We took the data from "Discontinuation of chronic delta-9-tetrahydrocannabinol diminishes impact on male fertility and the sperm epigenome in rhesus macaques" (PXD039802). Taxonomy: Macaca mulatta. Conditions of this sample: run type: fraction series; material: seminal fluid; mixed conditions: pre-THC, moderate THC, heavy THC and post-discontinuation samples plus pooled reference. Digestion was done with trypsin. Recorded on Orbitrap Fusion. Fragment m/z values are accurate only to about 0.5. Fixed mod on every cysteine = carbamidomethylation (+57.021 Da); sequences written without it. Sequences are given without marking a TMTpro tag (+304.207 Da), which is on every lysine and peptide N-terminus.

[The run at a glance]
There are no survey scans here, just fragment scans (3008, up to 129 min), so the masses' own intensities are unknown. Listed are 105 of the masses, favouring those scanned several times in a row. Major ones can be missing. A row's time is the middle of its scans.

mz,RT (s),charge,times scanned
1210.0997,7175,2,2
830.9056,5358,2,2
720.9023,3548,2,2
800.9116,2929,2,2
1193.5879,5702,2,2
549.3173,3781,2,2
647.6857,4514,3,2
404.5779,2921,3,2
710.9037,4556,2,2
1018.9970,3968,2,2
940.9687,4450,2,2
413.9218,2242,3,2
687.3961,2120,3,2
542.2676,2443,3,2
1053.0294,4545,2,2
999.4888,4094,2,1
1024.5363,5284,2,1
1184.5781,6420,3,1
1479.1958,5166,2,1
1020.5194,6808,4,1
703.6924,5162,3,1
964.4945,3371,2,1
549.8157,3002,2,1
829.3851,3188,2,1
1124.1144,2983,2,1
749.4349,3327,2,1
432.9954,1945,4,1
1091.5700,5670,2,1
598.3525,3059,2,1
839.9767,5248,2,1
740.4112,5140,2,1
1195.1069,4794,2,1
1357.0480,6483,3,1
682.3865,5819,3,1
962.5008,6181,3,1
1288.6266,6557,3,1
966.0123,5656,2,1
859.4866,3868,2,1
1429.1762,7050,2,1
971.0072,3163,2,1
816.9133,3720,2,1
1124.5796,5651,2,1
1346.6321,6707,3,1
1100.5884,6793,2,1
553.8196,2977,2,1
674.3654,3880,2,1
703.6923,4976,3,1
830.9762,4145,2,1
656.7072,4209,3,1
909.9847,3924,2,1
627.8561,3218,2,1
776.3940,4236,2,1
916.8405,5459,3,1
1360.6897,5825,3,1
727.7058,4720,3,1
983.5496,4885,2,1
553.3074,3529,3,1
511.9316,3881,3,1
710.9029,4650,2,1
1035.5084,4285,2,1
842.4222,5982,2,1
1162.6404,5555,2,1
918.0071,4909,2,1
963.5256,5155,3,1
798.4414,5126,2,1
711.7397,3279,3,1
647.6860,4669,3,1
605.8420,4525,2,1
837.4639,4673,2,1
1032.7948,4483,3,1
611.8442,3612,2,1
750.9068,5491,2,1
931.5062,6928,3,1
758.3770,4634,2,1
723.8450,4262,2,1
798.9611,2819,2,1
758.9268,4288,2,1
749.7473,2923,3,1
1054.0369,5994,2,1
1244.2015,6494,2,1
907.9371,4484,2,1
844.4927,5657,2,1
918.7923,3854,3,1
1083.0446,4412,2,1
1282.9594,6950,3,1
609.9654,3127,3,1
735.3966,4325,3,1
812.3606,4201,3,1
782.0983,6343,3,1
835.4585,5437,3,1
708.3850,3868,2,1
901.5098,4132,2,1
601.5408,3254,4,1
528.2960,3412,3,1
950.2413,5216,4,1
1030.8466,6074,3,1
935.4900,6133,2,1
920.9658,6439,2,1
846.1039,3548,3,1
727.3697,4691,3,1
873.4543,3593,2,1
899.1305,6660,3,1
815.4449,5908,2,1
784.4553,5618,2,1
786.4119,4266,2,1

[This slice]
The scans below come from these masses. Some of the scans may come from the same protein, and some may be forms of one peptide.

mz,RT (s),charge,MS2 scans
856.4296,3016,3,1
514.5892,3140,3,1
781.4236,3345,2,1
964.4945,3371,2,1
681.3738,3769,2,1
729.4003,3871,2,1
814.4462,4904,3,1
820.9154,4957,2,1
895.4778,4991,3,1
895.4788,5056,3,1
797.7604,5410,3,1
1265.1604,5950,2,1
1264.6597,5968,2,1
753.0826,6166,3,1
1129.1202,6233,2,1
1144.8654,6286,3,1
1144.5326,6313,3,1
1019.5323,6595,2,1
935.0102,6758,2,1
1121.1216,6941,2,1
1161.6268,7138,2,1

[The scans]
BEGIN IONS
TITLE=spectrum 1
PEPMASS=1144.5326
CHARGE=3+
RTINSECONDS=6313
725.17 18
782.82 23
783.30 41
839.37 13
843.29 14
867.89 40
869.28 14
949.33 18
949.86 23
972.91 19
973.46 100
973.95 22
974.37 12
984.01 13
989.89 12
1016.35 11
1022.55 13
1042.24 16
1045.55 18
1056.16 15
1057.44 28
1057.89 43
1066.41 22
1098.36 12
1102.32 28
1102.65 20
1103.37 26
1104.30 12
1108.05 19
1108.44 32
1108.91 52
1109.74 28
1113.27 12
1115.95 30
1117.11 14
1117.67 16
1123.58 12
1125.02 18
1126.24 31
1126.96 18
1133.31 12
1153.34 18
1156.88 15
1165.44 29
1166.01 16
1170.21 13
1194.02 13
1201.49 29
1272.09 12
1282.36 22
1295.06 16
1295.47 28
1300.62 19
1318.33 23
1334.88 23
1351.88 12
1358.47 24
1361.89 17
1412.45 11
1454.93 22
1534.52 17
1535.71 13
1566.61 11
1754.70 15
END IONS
Marked peaks: 783.30 b10++ | 839.37 b11++ | 843.29 y7+ | 867.89 b12++ | 949.33 b5+ or b13++ | 1045.55 y9+ | 1057.89 b15-H2O++ or b15-NH3++ | 1066.41 b15++ | 1102.65 y10+ | 1115.95 b16++ | 1166.01 b17++ | 1194.02 b18++ | 1201.49 y11+ | 1295.47 b20++ | 1300.62 y12+ | 1454.93 b23++ | 1754.70 y16+
Proposed peptide: YHQDTQGWEDIGYSFVVGSDGYVYEGR, near certain
From: Peptidoglycan recognition protein 2 (PGLYRP2, F6YYJ9)

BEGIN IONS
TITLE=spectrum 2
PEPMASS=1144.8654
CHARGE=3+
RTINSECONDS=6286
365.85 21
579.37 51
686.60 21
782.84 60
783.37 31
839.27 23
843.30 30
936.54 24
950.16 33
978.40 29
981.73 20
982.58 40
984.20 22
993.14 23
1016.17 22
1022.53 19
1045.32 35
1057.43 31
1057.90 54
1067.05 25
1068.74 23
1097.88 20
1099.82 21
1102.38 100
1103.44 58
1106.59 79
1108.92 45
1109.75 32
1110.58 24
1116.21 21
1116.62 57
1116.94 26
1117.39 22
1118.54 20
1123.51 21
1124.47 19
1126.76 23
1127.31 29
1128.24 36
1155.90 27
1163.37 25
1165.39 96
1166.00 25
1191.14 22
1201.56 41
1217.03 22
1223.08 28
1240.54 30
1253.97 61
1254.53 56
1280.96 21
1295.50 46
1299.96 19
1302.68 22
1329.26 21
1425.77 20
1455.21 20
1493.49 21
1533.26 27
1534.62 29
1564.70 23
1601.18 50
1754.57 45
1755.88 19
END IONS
Marked peaks: 782.84 b10++ | 839.27 b11++ | 843.30 y7+ | 993.14 b14++ | 1045.32 y9+ | 1057.43 b15-H2O++ | 1102.38 y10+ | 1103.44 y10+ isotope | 1116.21 b16++ | 1165.39 b17++ | 1201.56 y11+ | 1295.50 b20++ | 1302.68 b8-H2O+ | 1534.62 y14+ | 1564.70 b10+ | 1601.18 b25++ | 1754.57 y16+
Proposed peptide: YHQDTQGWEDIGYSFVVGSDGYVYEGR selected as M+1, likely; else YHQDTQ(+0.98)GWEDIGYSFVVGSDGYVYEGR, long shot; else YHQ(+0.98)DTQGWEDIGYSFVVGSDGYVYEGR, long shot
From: Peptidoglycan recognition protein 2 (PGLYRP2, F6YYJ9)

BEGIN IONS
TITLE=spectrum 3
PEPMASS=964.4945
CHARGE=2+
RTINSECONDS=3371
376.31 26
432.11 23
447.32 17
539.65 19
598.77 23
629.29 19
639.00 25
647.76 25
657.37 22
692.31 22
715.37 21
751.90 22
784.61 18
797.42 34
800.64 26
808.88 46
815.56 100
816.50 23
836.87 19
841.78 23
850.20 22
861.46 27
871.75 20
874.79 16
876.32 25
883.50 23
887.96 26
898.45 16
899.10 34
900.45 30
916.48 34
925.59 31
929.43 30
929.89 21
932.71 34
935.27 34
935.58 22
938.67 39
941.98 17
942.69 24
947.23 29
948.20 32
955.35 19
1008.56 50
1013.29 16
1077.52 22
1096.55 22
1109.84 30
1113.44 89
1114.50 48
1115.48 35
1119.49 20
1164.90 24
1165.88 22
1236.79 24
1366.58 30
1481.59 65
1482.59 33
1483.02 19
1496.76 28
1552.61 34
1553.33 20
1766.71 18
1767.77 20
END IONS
Marked peaks: 376.31 b1+ | 432.11 y3+ | 447.32 b2+ | 629.29 a4+ | 657.37 b4+ | 797.42 b6-H2O+ | 815.56 b6+ | 816.50 b6+ isotope | 955.35 p-H2O++ | 1113.44 y10+ | 1114.50 y10+ isotope | 1481.59 y14+ | 1482.59 y14+ isotope | 1496.76 b13+ | 1552.61 y15+
Proposed peptide: AAPLSAPGPCAAQPCR, toss-up
From: Delta/notch like EGF repeat containing (DNER, F6UXR7), if the peptide is right

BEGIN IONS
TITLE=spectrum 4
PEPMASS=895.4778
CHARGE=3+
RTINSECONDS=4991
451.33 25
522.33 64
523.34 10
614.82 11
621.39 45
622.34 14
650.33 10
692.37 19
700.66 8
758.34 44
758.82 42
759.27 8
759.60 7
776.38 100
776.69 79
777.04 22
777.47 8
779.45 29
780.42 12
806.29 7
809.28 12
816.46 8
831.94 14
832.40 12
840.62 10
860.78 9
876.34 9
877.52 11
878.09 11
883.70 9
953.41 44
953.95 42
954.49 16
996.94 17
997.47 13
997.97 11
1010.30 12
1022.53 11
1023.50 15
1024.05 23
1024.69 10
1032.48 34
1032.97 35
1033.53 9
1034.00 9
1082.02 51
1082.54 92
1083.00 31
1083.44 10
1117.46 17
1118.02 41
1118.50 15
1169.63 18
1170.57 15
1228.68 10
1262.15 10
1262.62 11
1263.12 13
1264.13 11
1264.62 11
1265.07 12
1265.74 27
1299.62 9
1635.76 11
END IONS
Marked peaks: 451.33 y1+ | 522.33 y2+ | 523.34 y2+ isotope | 614.82 b8++ | 621.39 y3+ | 622.34 y3+ isotope | 650.33 b9++ | 692.37 y4+ | 700.66 b10++ | 758.34 b11++ | 776.38 b4-H2O+ | 779.45 y5+ | 780.42 y5+ isotope | 831.94 b12++ | 877.52 y6-NH3+ | 953.41 b14++ | 996.94 b15++ | 1022.53 y7+ | 1023.50 b16-H2O++ | 1032.97 b16++ | 1082.02 b17++ | 1118.02 b18++ | 1169.63 y8+ | 1170.57 y8+ isotope | 1228.68 b8+ | 1299.62 b9+
Proposed peptide: RLYGSEAFATDFQDSAVAK, near certain
From: Serpin family A member 3 (SERPINA3, F6SL92)

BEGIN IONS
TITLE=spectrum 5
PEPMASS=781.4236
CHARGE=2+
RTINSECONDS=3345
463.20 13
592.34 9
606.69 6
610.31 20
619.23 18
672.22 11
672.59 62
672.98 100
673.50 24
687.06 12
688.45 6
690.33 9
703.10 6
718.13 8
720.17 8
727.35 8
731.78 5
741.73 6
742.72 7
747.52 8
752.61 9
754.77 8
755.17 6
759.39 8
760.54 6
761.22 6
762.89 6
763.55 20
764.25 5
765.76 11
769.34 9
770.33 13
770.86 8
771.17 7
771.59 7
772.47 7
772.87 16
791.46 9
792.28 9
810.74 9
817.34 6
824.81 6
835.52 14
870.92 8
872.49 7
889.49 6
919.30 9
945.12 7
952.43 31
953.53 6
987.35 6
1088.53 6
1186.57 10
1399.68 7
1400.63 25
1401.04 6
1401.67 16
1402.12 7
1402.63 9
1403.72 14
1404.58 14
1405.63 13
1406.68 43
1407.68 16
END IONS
Marked peaks: 463.20 b2+ | 592.34 b3-H2O+ | 610.31 b3+ | 690.33 b4-NH3+ | 727.35 y8+ | 817.34 b5-H2O+ | 835.52 b5+ | 952.43 y10+ | 953.53 y10+ isotope | 1088.53 b8+ | 1186.57 y12+
Proposed peptide: ASFPQGPVGGANR, very likely
From: Acyl-protein thioesterase 1 (LYPLA1, F6Z819)

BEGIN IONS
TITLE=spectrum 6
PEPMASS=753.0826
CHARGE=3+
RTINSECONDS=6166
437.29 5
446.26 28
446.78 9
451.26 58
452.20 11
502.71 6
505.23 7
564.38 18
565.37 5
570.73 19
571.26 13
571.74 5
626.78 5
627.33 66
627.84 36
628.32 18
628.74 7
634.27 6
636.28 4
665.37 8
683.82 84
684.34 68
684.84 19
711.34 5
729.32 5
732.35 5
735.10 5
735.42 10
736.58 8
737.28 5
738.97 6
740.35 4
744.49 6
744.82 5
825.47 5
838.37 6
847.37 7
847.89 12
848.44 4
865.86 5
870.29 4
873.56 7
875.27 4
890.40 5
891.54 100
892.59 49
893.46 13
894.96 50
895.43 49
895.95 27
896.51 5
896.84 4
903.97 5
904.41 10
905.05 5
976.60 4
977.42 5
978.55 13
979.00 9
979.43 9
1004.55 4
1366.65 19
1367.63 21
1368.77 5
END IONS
Marked peaks: 446.26 y5++ | 451.26 y1+ | 564.38 y2+ | 565.37 y2+ isotope | 570.73 b7++ | 627.33 b8++ | 665.37 y3+ | 683.82 b9++ | 732.35 b10++ | 847.89 b12++ | 873.56 y5-H2O+ | 891.54 y5+ | 892.59 y5+ isotope | 904.41 b13++ | 1004.55 y6+ | 1366.65 b9+
Proposed peptide: M(+15.99)EEVEAMLLPETLK, likely; else MEEVEAM(+15.99)LLPETLK, long shot
From: Serpin family A member 3 (SERPINA3, F6SL92)

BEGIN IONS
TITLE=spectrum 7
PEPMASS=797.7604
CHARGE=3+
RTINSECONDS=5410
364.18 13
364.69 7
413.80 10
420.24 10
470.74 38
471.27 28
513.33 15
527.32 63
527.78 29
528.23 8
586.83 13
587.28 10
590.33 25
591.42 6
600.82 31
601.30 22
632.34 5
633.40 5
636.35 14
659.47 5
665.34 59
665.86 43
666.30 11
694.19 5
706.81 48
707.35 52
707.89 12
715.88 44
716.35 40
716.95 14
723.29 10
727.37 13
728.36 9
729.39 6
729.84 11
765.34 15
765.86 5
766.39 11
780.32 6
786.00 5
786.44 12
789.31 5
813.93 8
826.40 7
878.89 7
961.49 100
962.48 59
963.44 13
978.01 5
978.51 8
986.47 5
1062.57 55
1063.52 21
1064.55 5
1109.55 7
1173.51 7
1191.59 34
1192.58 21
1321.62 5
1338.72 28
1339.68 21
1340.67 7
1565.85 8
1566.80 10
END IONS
Marked peaks: 364.18 b4++ | 413.80 b5++ | 420.24 b1+ | 470.74 b6++ | 527.32 b7++ | 587.28 y10-H2O++ | 590.33 b3+ | 591.42 b3+ isotope | 600.82 b8++ | 636.35 y5+ | 665.34 b9++ | 707.35 b10-H2O++ or b10-NH3++ | 715.88 b10++ | 727.37 b4+ | 765.34 y6+ | 813.93 b12++ | 826.40 b5+ | 961.49 y8+ | 962.48 y8+ isotope | 986.47 y17++ | 1062.57 y9+ | 1063.52 y9+ isotope | 1109.55 b17++ | 1173.51 y10-H2O+ | 1191.59 y10+ | 1192.58 y10+ isotope | 1321.62 y11-NH3+ | 1338.72 y11+ | 1339.68 y11+ isotope | 1565.85 y13+
Proposed peptide: N(+0.98)AVHVNLFETPVEAQYVR, near certain
From: Lactadherin isoform a (MFGE8, G7MYS0)

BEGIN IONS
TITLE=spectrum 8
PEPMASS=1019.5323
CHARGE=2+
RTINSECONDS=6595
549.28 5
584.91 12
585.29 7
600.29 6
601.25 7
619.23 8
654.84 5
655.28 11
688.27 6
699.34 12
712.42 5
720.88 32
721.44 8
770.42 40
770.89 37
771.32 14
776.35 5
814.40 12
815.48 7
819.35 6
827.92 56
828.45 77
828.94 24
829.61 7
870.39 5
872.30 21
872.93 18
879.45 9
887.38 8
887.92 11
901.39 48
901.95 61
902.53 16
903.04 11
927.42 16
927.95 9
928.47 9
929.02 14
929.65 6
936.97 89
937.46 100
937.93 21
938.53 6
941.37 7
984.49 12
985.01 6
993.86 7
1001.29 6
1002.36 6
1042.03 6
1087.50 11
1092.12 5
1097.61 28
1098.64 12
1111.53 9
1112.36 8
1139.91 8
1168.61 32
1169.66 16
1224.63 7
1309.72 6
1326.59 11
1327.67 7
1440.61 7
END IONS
Marked peaks: 584.91 b9++ | 600.29 b3+ | 699.34 b4+ | 712.42 y6+ | 720.88 b12++ | 770.42 b13++ | 814.40 b5+ | 815.48 b5+ isotope | 827.92 b14++ | 870.39 y8+ | 901.95 b15++ | 927.42 b6+ | 937.46 b16++ | 941.37 y9+ | 984.49 b7+ | 1097.61 b8+ | 1098.64 b8+ isotope | 1111.53 y11+ | 1112.36 y11+ isotope | 1168.61 b9+ | 1169.66 b9+ isotope | 1224.63 y12+ | 1326.59 b11+ | 1327.67 b11+ isotope | 1440.61 b12+
Proposed peptide: GTHVDLGLASANVDFAF, near certain
From: Serpin family A member 3 (SERPINA3, F6SL92)

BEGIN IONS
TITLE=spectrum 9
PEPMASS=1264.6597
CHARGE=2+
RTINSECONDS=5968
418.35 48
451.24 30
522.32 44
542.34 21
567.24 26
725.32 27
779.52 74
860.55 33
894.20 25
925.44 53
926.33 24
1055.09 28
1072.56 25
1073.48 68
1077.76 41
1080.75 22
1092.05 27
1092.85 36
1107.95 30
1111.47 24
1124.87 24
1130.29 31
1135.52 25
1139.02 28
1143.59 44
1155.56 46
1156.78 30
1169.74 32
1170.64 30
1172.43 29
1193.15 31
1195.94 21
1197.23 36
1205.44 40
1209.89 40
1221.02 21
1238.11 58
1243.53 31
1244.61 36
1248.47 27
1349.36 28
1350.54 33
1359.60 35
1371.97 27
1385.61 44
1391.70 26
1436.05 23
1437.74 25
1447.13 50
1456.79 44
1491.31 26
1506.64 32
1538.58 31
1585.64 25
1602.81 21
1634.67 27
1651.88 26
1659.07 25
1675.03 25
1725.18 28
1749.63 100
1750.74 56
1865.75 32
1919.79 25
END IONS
Relative to scan 4, this peptide measures about 156.11 Da lighter. Recurring here: scan 4's y1+, y2+, y5+ and y8+. Shifted by that mass: scan 4's b8+ to 1072.56 (b7+ here), b9+ to 1143.59 (b8+ here).
Marked peaks: 418.35 b1+ | 451.24 y1+ | 522.32 y2+ | 725.32 b4+ | 779.52 y5+ | 925.44 b6+ | 926.33 b6+ isotope | 1072.56 b7+ | 1143.59 b8+ | 1169.74 y8+ | 1170.64 y8+ isotope | 1244.61 b9+ | 1359.60 b10+ | 1385.61 y10+ | 1456.79 y11+ | 1506.64 b11+ | 1585.64 y12-H2O+ | 1634.67 b12+ | 1675.03 y13+ | 1749.63 b13+ | 1750.74 b13+ isotope
Proposed peptide: LYGSEAFATDFQDSAVAK, near certain
From: Serpin family A member 3 (SERPINA3, F6SL92)

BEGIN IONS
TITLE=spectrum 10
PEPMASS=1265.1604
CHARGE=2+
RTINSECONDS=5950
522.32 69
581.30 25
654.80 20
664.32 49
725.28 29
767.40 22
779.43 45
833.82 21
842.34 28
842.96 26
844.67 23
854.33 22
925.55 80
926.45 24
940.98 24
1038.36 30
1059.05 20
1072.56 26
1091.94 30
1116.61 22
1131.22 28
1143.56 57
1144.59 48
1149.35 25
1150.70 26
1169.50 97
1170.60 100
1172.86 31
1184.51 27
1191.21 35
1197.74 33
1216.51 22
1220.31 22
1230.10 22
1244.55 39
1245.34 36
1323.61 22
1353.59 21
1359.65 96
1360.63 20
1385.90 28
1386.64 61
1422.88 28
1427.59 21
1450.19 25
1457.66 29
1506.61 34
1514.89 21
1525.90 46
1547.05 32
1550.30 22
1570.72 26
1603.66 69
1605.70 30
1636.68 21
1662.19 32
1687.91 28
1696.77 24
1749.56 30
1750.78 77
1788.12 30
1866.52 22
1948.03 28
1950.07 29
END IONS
Marked peaks: 522.32 y2+ | 581.30 b2+ | 725.28 b4+ | 779.43 y5+ | 854.33 b5+ | 925.55 b6+ | 926.45 b6+ isotope | 1072.56 b7+ | 1143.56 b8+ | 1144.59 b8+ isotope | 1169.50 y8+ | 1244.55 b9+ | 1359.65 b10+ | 1360.63 b10+ isotope | 1506.61 b11+ | 1603.66 y12+ | 1749.56 b13+ | 1948.03 y16+
Proposed peptide: LYGSEAFATDFQDSAVAK selected as M+1, likely; else LYGSEAFATDFQ(+0.98)DSAVAK, long shot
From: Serpin family A member 3 (SERPINA3, F6SL92)

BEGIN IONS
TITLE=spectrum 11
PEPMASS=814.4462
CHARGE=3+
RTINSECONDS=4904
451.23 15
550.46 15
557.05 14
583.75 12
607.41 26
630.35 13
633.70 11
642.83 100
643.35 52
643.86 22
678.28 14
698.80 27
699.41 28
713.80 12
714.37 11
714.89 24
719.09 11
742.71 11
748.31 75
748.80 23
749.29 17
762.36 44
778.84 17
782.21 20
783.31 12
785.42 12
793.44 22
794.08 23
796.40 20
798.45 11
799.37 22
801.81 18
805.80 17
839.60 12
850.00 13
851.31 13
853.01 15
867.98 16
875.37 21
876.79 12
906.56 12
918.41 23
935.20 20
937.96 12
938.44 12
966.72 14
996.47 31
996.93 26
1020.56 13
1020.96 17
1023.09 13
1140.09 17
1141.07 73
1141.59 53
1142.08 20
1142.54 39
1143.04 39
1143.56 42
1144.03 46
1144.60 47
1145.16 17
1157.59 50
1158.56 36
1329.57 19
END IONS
Marked peaks: 557.05 b7++ | 630.35 y5+ | 642.83 b9++ | 678.28 b10++ | 714.37 b11++ | 798.45 y6-H2O+ or b4-NH3+ | 799.37 y6-NH3+ | 906.56 b14++ | 1020.56 b16++ | 1157.59 y10+ | 1158.56 y10+ isotope | 1329.57 y12+
Proposed peptide: LQIRPAEGDAAAQWVEVQR, very likely
From: D-aminoacyl-tRNA deacylase 2 (DTD2, F6VY10)

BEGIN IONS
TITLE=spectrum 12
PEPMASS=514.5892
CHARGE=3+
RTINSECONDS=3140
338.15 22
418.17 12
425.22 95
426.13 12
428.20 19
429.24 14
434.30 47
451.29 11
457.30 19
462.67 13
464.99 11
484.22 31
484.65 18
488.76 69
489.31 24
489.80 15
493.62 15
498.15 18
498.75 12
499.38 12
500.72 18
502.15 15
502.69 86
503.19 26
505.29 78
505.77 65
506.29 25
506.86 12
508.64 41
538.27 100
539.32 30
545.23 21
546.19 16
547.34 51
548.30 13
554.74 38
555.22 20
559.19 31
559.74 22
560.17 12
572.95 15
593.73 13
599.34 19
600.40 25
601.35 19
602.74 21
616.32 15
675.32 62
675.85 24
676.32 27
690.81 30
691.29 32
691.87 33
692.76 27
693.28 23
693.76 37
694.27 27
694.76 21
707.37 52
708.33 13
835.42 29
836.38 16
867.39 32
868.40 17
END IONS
Marked peaks: 338.15 y2+ | 418.17 y6++ | 425.22 y3+ | 426.13 y3+ isotope | 434.30 b1+ or b4++ | 498.15 y7++ | 502.69 b5++ | 508.64 p-H2O+++ | 538.27 y4+ | 539.32 y4+ isotope | 547.34 b2+ | 548.30 b2+ isotope | 554.74 y8++ | 559.19 b6++ | 602.74 b7++ | 675.32 y5+ | 707.37 b3+ | 708.33 b3+ isotope | 835.42 y6+ | 836.38 y6+ isotope | 867.39 b4+ | 868.40 b4+ isotope
Proposed peptide: ELCCHLSYR, near certain
From: Vanin 2 (VNN2, A0A5F7ZPM4)

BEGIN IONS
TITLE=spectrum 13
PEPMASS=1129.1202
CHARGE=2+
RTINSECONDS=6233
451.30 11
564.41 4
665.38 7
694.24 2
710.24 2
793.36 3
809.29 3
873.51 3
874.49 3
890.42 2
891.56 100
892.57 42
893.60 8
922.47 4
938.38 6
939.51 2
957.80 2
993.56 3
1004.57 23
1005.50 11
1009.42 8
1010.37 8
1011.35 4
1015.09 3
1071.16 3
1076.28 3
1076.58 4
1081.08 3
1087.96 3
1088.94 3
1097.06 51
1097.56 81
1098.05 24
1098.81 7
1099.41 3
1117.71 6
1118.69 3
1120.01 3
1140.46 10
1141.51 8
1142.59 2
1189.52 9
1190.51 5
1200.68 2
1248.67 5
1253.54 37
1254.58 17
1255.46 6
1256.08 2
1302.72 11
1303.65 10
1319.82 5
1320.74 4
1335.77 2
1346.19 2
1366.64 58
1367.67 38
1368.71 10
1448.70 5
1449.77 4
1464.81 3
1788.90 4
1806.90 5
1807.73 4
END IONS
Marked peaks: 451.30 y1+ | 564.41 y2+ | 665.38 y3+ | 710.24 b3+ | 809.29 b4+ | 873.51 y5-H2O+ | 891.56 y5+ | 892.57 y5+ isotope | 938.38 b5+ | 939.51 b5+ isotope | 1004.57 y6+ | 1005.50 y6+ isotope | 1009.42 b6+ | 1117.71 y7+ | 1118.69 y7+ isotope | 1120.01 p-H2O++ | 1140.46 b7+ | 1141.51 b7+ isotope | 1248.67 y8+ | 1253.54 b8+ | 1254.58 b8+ isotope | 1302.72 y9-NH3+ | 1303.65 y9-NH3+ isotope | 1319.82 y9+ | 1320.74 y9+ isotope | 1366.64 b9+ | 1367.67 b9+ isotope | 1448.70 y10+ | 1449.77 y10+ isotope | 1806.90 b13+ | 1807.73 b13+ isotope
Proposed peptide: M(+15.99)EEVEAMLLPETLK, near certain
From: Serpin family A member 3 (SERPINA3, F6SL92)

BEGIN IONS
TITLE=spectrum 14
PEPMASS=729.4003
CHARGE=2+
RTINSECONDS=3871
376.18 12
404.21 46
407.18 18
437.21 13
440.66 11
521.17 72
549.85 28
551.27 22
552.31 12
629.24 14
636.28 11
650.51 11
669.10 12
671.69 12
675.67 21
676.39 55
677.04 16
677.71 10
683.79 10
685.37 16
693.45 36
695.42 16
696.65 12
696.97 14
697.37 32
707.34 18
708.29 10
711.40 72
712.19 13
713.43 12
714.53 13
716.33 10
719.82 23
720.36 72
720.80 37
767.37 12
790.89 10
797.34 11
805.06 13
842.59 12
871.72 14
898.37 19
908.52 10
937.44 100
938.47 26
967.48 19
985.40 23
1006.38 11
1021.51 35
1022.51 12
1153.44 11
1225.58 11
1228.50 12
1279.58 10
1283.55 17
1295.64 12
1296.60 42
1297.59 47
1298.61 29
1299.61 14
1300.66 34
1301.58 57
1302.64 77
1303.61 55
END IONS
Marked peaks: 521.17 b2+ | 720.36 p-H2O++ | 767.37 b4-H2O+ | 898.37 b5+ | 937.44 y8+ | 938.47 y8+ isotope | 967.48 b6-H2O+ | 985.40 b6+ | 1283.55 b9+
Proposed peptide: TDYTLSIANR, very likely
From: Serpin B12 (SERPINB12, F7EW13)

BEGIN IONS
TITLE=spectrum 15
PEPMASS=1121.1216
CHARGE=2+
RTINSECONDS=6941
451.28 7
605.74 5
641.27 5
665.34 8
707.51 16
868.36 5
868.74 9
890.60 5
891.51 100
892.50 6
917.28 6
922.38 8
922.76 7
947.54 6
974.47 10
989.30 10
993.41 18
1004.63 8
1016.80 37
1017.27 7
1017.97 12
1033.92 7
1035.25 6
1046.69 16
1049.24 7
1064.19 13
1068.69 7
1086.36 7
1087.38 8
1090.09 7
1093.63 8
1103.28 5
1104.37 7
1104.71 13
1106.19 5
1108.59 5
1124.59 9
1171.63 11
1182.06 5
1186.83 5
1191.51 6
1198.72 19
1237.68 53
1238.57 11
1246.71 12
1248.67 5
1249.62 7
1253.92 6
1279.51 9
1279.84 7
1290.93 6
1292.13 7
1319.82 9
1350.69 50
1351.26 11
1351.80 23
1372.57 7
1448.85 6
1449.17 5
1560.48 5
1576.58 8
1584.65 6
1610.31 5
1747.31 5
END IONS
Relative to scan 13, the neutral mass is about 16.00 Da lighter. Recurring here: scan 13's y1+, y3+, y5+, y6+, y8+, y9+ and y10+. Shifted by that mass: that scan's b5+ to 922.38, b6+ to 993.41, b7+ to 1124.59, b8+ to 1237.68, b9+ to 1350.69.
Marked peaks: 451.28 y1+ | 665.34 y3+ | 891.51 y5+ | 892.50 y5+ isotope | 922.38 b5+ | 993.41 b6+ | 1004.63 y6+ | 1124.59 b7+ | 1237.68 b8+ | 1238.57 b8+ isotope | 1248.67 y8+ | 1319.82 y9+ | 1350.69 b9+ | 1448.85 y10+
Proposed peptide: MEEVEAMLLPETLK, near certain
From: Serpin family A member 3 (SERPINA3, F6SL92)

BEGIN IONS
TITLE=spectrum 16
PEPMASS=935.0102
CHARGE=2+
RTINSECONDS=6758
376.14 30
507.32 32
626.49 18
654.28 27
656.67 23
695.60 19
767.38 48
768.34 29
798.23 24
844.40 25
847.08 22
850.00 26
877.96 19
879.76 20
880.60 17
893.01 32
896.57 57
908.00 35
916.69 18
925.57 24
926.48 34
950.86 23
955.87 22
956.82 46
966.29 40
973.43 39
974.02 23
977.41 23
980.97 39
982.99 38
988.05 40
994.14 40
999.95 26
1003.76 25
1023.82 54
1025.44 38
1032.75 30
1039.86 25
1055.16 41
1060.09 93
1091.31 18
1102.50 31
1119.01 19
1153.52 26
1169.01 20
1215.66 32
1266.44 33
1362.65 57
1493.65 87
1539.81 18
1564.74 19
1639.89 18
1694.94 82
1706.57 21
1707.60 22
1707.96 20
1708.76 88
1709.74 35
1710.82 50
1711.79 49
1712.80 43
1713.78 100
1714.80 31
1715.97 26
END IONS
Marked peaks: 376.14 b1+ | 507.32 b2+ | 654.28 b3+ | 767.38 b4+ | 768.34 b4+ isotope | 844.40 y7+ | 926.48 p-H2O++ | 973.43 y8+ | 1025.44 b6+ | 1102.50 y9+ | 1153.52 b7+ | 1215.66 y10+ | 1362.65 y11+ | 1493.65 y12+ | 1694.94 b12+
Proposed peptide: AMFIEEQLSLLDR, near certain
From: Serpin family A member 3 (SERPINA3, F6SL92)

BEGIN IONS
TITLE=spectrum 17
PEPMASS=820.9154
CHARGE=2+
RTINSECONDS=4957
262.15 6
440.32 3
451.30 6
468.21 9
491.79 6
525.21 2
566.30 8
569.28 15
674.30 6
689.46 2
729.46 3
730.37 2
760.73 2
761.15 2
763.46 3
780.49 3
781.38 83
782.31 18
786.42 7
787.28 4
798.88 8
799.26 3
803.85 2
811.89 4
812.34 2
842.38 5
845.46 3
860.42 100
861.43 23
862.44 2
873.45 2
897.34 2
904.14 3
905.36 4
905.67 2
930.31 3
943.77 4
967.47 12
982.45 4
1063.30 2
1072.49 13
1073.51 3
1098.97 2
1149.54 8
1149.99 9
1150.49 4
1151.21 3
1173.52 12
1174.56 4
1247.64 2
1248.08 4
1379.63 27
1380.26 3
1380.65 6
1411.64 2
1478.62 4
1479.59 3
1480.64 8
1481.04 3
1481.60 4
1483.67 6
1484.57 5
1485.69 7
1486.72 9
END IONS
Marked peaks: -
Proposed peptide: not identified

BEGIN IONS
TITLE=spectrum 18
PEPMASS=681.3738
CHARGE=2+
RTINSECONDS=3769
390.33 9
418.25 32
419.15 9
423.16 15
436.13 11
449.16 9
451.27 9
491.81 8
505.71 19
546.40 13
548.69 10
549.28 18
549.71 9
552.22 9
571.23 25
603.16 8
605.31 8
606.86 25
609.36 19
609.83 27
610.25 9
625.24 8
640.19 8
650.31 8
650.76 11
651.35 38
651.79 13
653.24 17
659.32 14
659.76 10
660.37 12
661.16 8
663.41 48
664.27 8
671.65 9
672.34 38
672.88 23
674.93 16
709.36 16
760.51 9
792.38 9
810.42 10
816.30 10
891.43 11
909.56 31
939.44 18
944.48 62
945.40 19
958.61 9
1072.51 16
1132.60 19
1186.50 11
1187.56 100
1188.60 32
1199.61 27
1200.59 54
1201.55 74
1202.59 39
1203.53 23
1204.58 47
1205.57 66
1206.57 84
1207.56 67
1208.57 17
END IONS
Marked peaks: 390.33 a1+ | 418.25 b1+ | 419.15 b1+ isotope | 436.13 y3-NH3+ | 546.40 b2+ | 552.22 y4+ | 653.24 y5+ | 672.34 p-H2O++ | 709.36 b3+ | 792.38 b4-H2O+ | 810.42 b4+ | 816.30 y6+ | 891.43 b5-H2O+ | 909.56 b5+ | 944.48 y7+ | 945.40 y7+ isotope | 1072.51 b6+ | 1187.56 b7+ | 1188.60 b7+ isotope
Proposed peptide: IQYTVYDR, near certain
From: Sushi repeat containing protein X-linked (SRPX, F6ZFQ5)

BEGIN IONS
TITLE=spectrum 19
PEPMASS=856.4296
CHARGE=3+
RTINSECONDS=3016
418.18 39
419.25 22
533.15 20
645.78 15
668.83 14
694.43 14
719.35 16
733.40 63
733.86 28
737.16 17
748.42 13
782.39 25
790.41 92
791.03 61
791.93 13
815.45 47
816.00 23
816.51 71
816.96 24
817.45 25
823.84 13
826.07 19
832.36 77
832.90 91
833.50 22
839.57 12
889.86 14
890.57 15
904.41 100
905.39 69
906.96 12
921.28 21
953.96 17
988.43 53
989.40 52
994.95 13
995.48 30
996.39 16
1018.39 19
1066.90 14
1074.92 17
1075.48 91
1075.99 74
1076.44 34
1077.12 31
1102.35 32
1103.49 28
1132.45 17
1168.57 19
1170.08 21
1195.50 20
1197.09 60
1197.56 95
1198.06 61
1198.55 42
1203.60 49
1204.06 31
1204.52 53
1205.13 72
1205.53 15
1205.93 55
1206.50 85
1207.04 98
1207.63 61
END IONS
Marked peaks: 418.18 y3+ | 533.15 y4+ | 668.83 b6++ | 733.40 b7++ | 790.41 y6+ | 832.90 y11++ | 889.86 y12++ or b10++ | 904.41 b5+ | 905.39 b5+ isotope | 953.96 b11++ | 988.43 y8+ | 995.48 y14++ | 1018.39 b12++ | 1074.92 y15++ | 1075.99 b13++ | 1102.35 y9+ | 1103.49 y9+ isotope | 1197.56 b15++
Proposed peptide: NCPLDKENPTQEDQDR, near certain
From: Serpin family A member 3 (SERPINA3, F6SL92)

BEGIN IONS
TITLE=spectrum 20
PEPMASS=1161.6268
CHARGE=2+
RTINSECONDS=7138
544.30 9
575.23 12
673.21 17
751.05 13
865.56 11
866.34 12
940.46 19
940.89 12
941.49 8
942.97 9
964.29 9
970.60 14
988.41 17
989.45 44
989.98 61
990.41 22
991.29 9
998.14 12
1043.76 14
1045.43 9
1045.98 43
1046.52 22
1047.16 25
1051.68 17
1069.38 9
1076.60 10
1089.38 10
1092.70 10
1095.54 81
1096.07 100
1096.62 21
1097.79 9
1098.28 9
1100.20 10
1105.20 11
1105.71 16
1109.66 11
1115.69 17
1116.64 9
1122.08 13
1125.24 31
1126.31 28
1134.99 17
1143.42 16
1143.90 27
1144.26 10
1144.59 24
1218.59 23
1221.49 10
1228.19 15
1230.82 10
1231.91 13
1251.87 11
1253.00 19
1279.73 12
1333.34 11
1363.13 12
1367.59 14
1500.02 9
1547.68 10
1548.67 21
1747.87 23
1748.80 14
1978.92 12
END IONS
Marked peaks: 575.23 y5+ | 989.45 b6+ | 1076.60 a7+ | 1105.71 y10+ | 1218.59 y11+ | 1547.68 b11+ | 1747.87 b13+ | 1748.80 b13+ isotope
Proposed peptide: ITDLIEDLDSQTVMVLVN, very likely
From: Serpin family A member 3 (SERPINA3, F6SL92)

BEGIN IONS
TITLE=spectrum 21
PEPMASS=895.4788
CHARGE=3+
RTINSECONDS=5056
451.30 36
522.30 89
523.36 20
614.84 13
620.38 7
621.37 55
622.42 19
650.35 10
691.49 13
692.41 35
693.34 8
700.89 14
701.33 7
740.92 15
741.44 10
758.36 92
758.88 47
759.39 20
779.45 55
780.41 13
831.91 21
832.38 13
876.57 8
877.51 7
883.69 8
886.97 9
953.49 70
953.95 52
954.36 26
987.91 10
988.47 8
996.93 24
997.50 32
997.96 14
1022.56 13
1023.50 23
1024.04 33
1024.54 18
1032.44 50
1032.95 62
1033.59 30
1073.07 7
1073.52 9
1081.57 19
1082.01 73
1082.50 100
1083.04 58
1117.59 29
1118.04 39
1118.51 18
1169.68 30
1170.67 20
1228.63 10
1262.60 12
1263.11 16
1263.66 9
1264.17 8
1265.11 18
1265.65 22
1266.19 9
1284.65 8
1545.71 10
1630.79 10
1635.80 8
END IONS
Same precursor as scan 4. The peaks in common include scan 4's b18++, y1+, y2+, y3+, y4+, y5+, y7+ and y8+.
Marked peaks: 451.30 y1+ | 522.30 y2+ | 523.36 y2+ isotope | 614.84 b8++ | 621.37 y3+ | 622.42 y3+ isotope | 650.35 b9++ | 692.41 y4+ | 700.89 b10++ | 758.36 b11++ | 779.45 y5+ | 780.41 y5+ isotope | 831.91 b12++ | 876.57 y6-H2O+ | 886.97 b13-H2O++ | 953.49 b14++ | 987.91 b15-H2O++ | 996.93 b15++ | 1022.56 y7+ | 1023.50 b16-H2O++ | 1032.95 b16++ | 1073.07 b17-H2O++ | 1081.57 b7+ | 1082.50 b17++ | 1118.04 b18++ | 1169.68 y8+ | 1170.67 y8+ isotope | 1228.63 b8+ | 1284.65 y9+
Proposed peptide: RLYGSEAFATDFQDSAVAK, near certain
From: Serpin family A member 3 (SERPINA3, F6SL92)

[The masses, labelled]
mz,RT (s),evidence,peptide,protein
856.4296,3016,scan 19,NCPLDKENPTQEDQDR,SERPINA3
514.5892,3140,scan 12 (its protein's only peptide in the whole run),ELCCHLSYR,VNN2 (rests on one peptide)
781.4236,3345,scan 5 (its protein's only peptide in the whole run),ASFPQGPVGGANR,LYPLA1 (rests on one peptide)
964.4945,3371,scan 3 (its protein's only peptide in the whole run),AAPLSAPGPCAAQPCR (uncertain),"DNER, if the peptide is right (rests on one peptide)"
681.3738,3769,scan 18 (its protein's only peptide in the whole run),IQYTVYDR,SRPX (rests on one peptide)
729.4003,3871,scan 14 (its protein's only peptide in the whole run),TDYTLSIANR,SERPINB12 (rests on one peptide)
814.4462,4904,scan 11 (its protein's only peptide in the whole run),LQIRPAEGDAAAQWVEVQR,DTD2 (rests on one peptide)
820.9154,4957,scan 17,unknown,-
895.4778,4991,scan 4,RLYGSEAFATDFQDSAVAK,SERPINA3
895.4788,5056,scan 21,RLYGSEAFATDFQDSAVAK,SERPINA3
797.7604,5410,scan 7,N(+0.98)AVHVNLFETPVEAQYVR,MFGE8
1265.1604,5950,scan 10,LYGSEAFATDFQDSAVAK selected as M+1 (uncertain),SERPINA3
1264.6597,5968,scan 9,LYGSEAFATDFQDSAVAK,SERPINA3
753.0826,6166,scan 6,M(+15.99)EEVEAMLLPETLK (site uncertain),SERPINA3
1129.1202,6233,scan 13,M(+15.99)EEVEAMLLPETLK,SERPINA3
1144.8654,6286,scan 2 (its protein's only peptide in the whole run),YHQDTQGWEDIGYSFVVGSDGYVYEGR selected as M+1 (uncertain),PGLYRP2 (rests on one peptide)
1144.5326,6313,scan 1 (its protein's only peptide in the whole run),YHQDTQGWEDIGYSFVVGSDGYVYEGR,PGLYRP2 (rests on one peptide)
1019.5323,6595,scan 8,GTHVDLGLASANVDFAF,SERPINA3
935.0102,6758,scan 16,AMFIEEQLSLLDR,SERPINA3
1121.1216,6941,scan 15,MEEVEAMLLPETLK,SERPINA3
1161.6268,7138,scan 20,ITDLIEDLDSQTVMVLVN,SERPINA3

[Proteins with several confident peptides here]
- Scans 4, 6, 8, 9, 10, 13, 15, 16, 19, 20 and 21: 7 peptides of Serpin family A member 3 (SERPINA3, F6SL92). These scans cover residues 26-58, 140-152, 159-177, 192-209 and 284-297 of its 423 residues.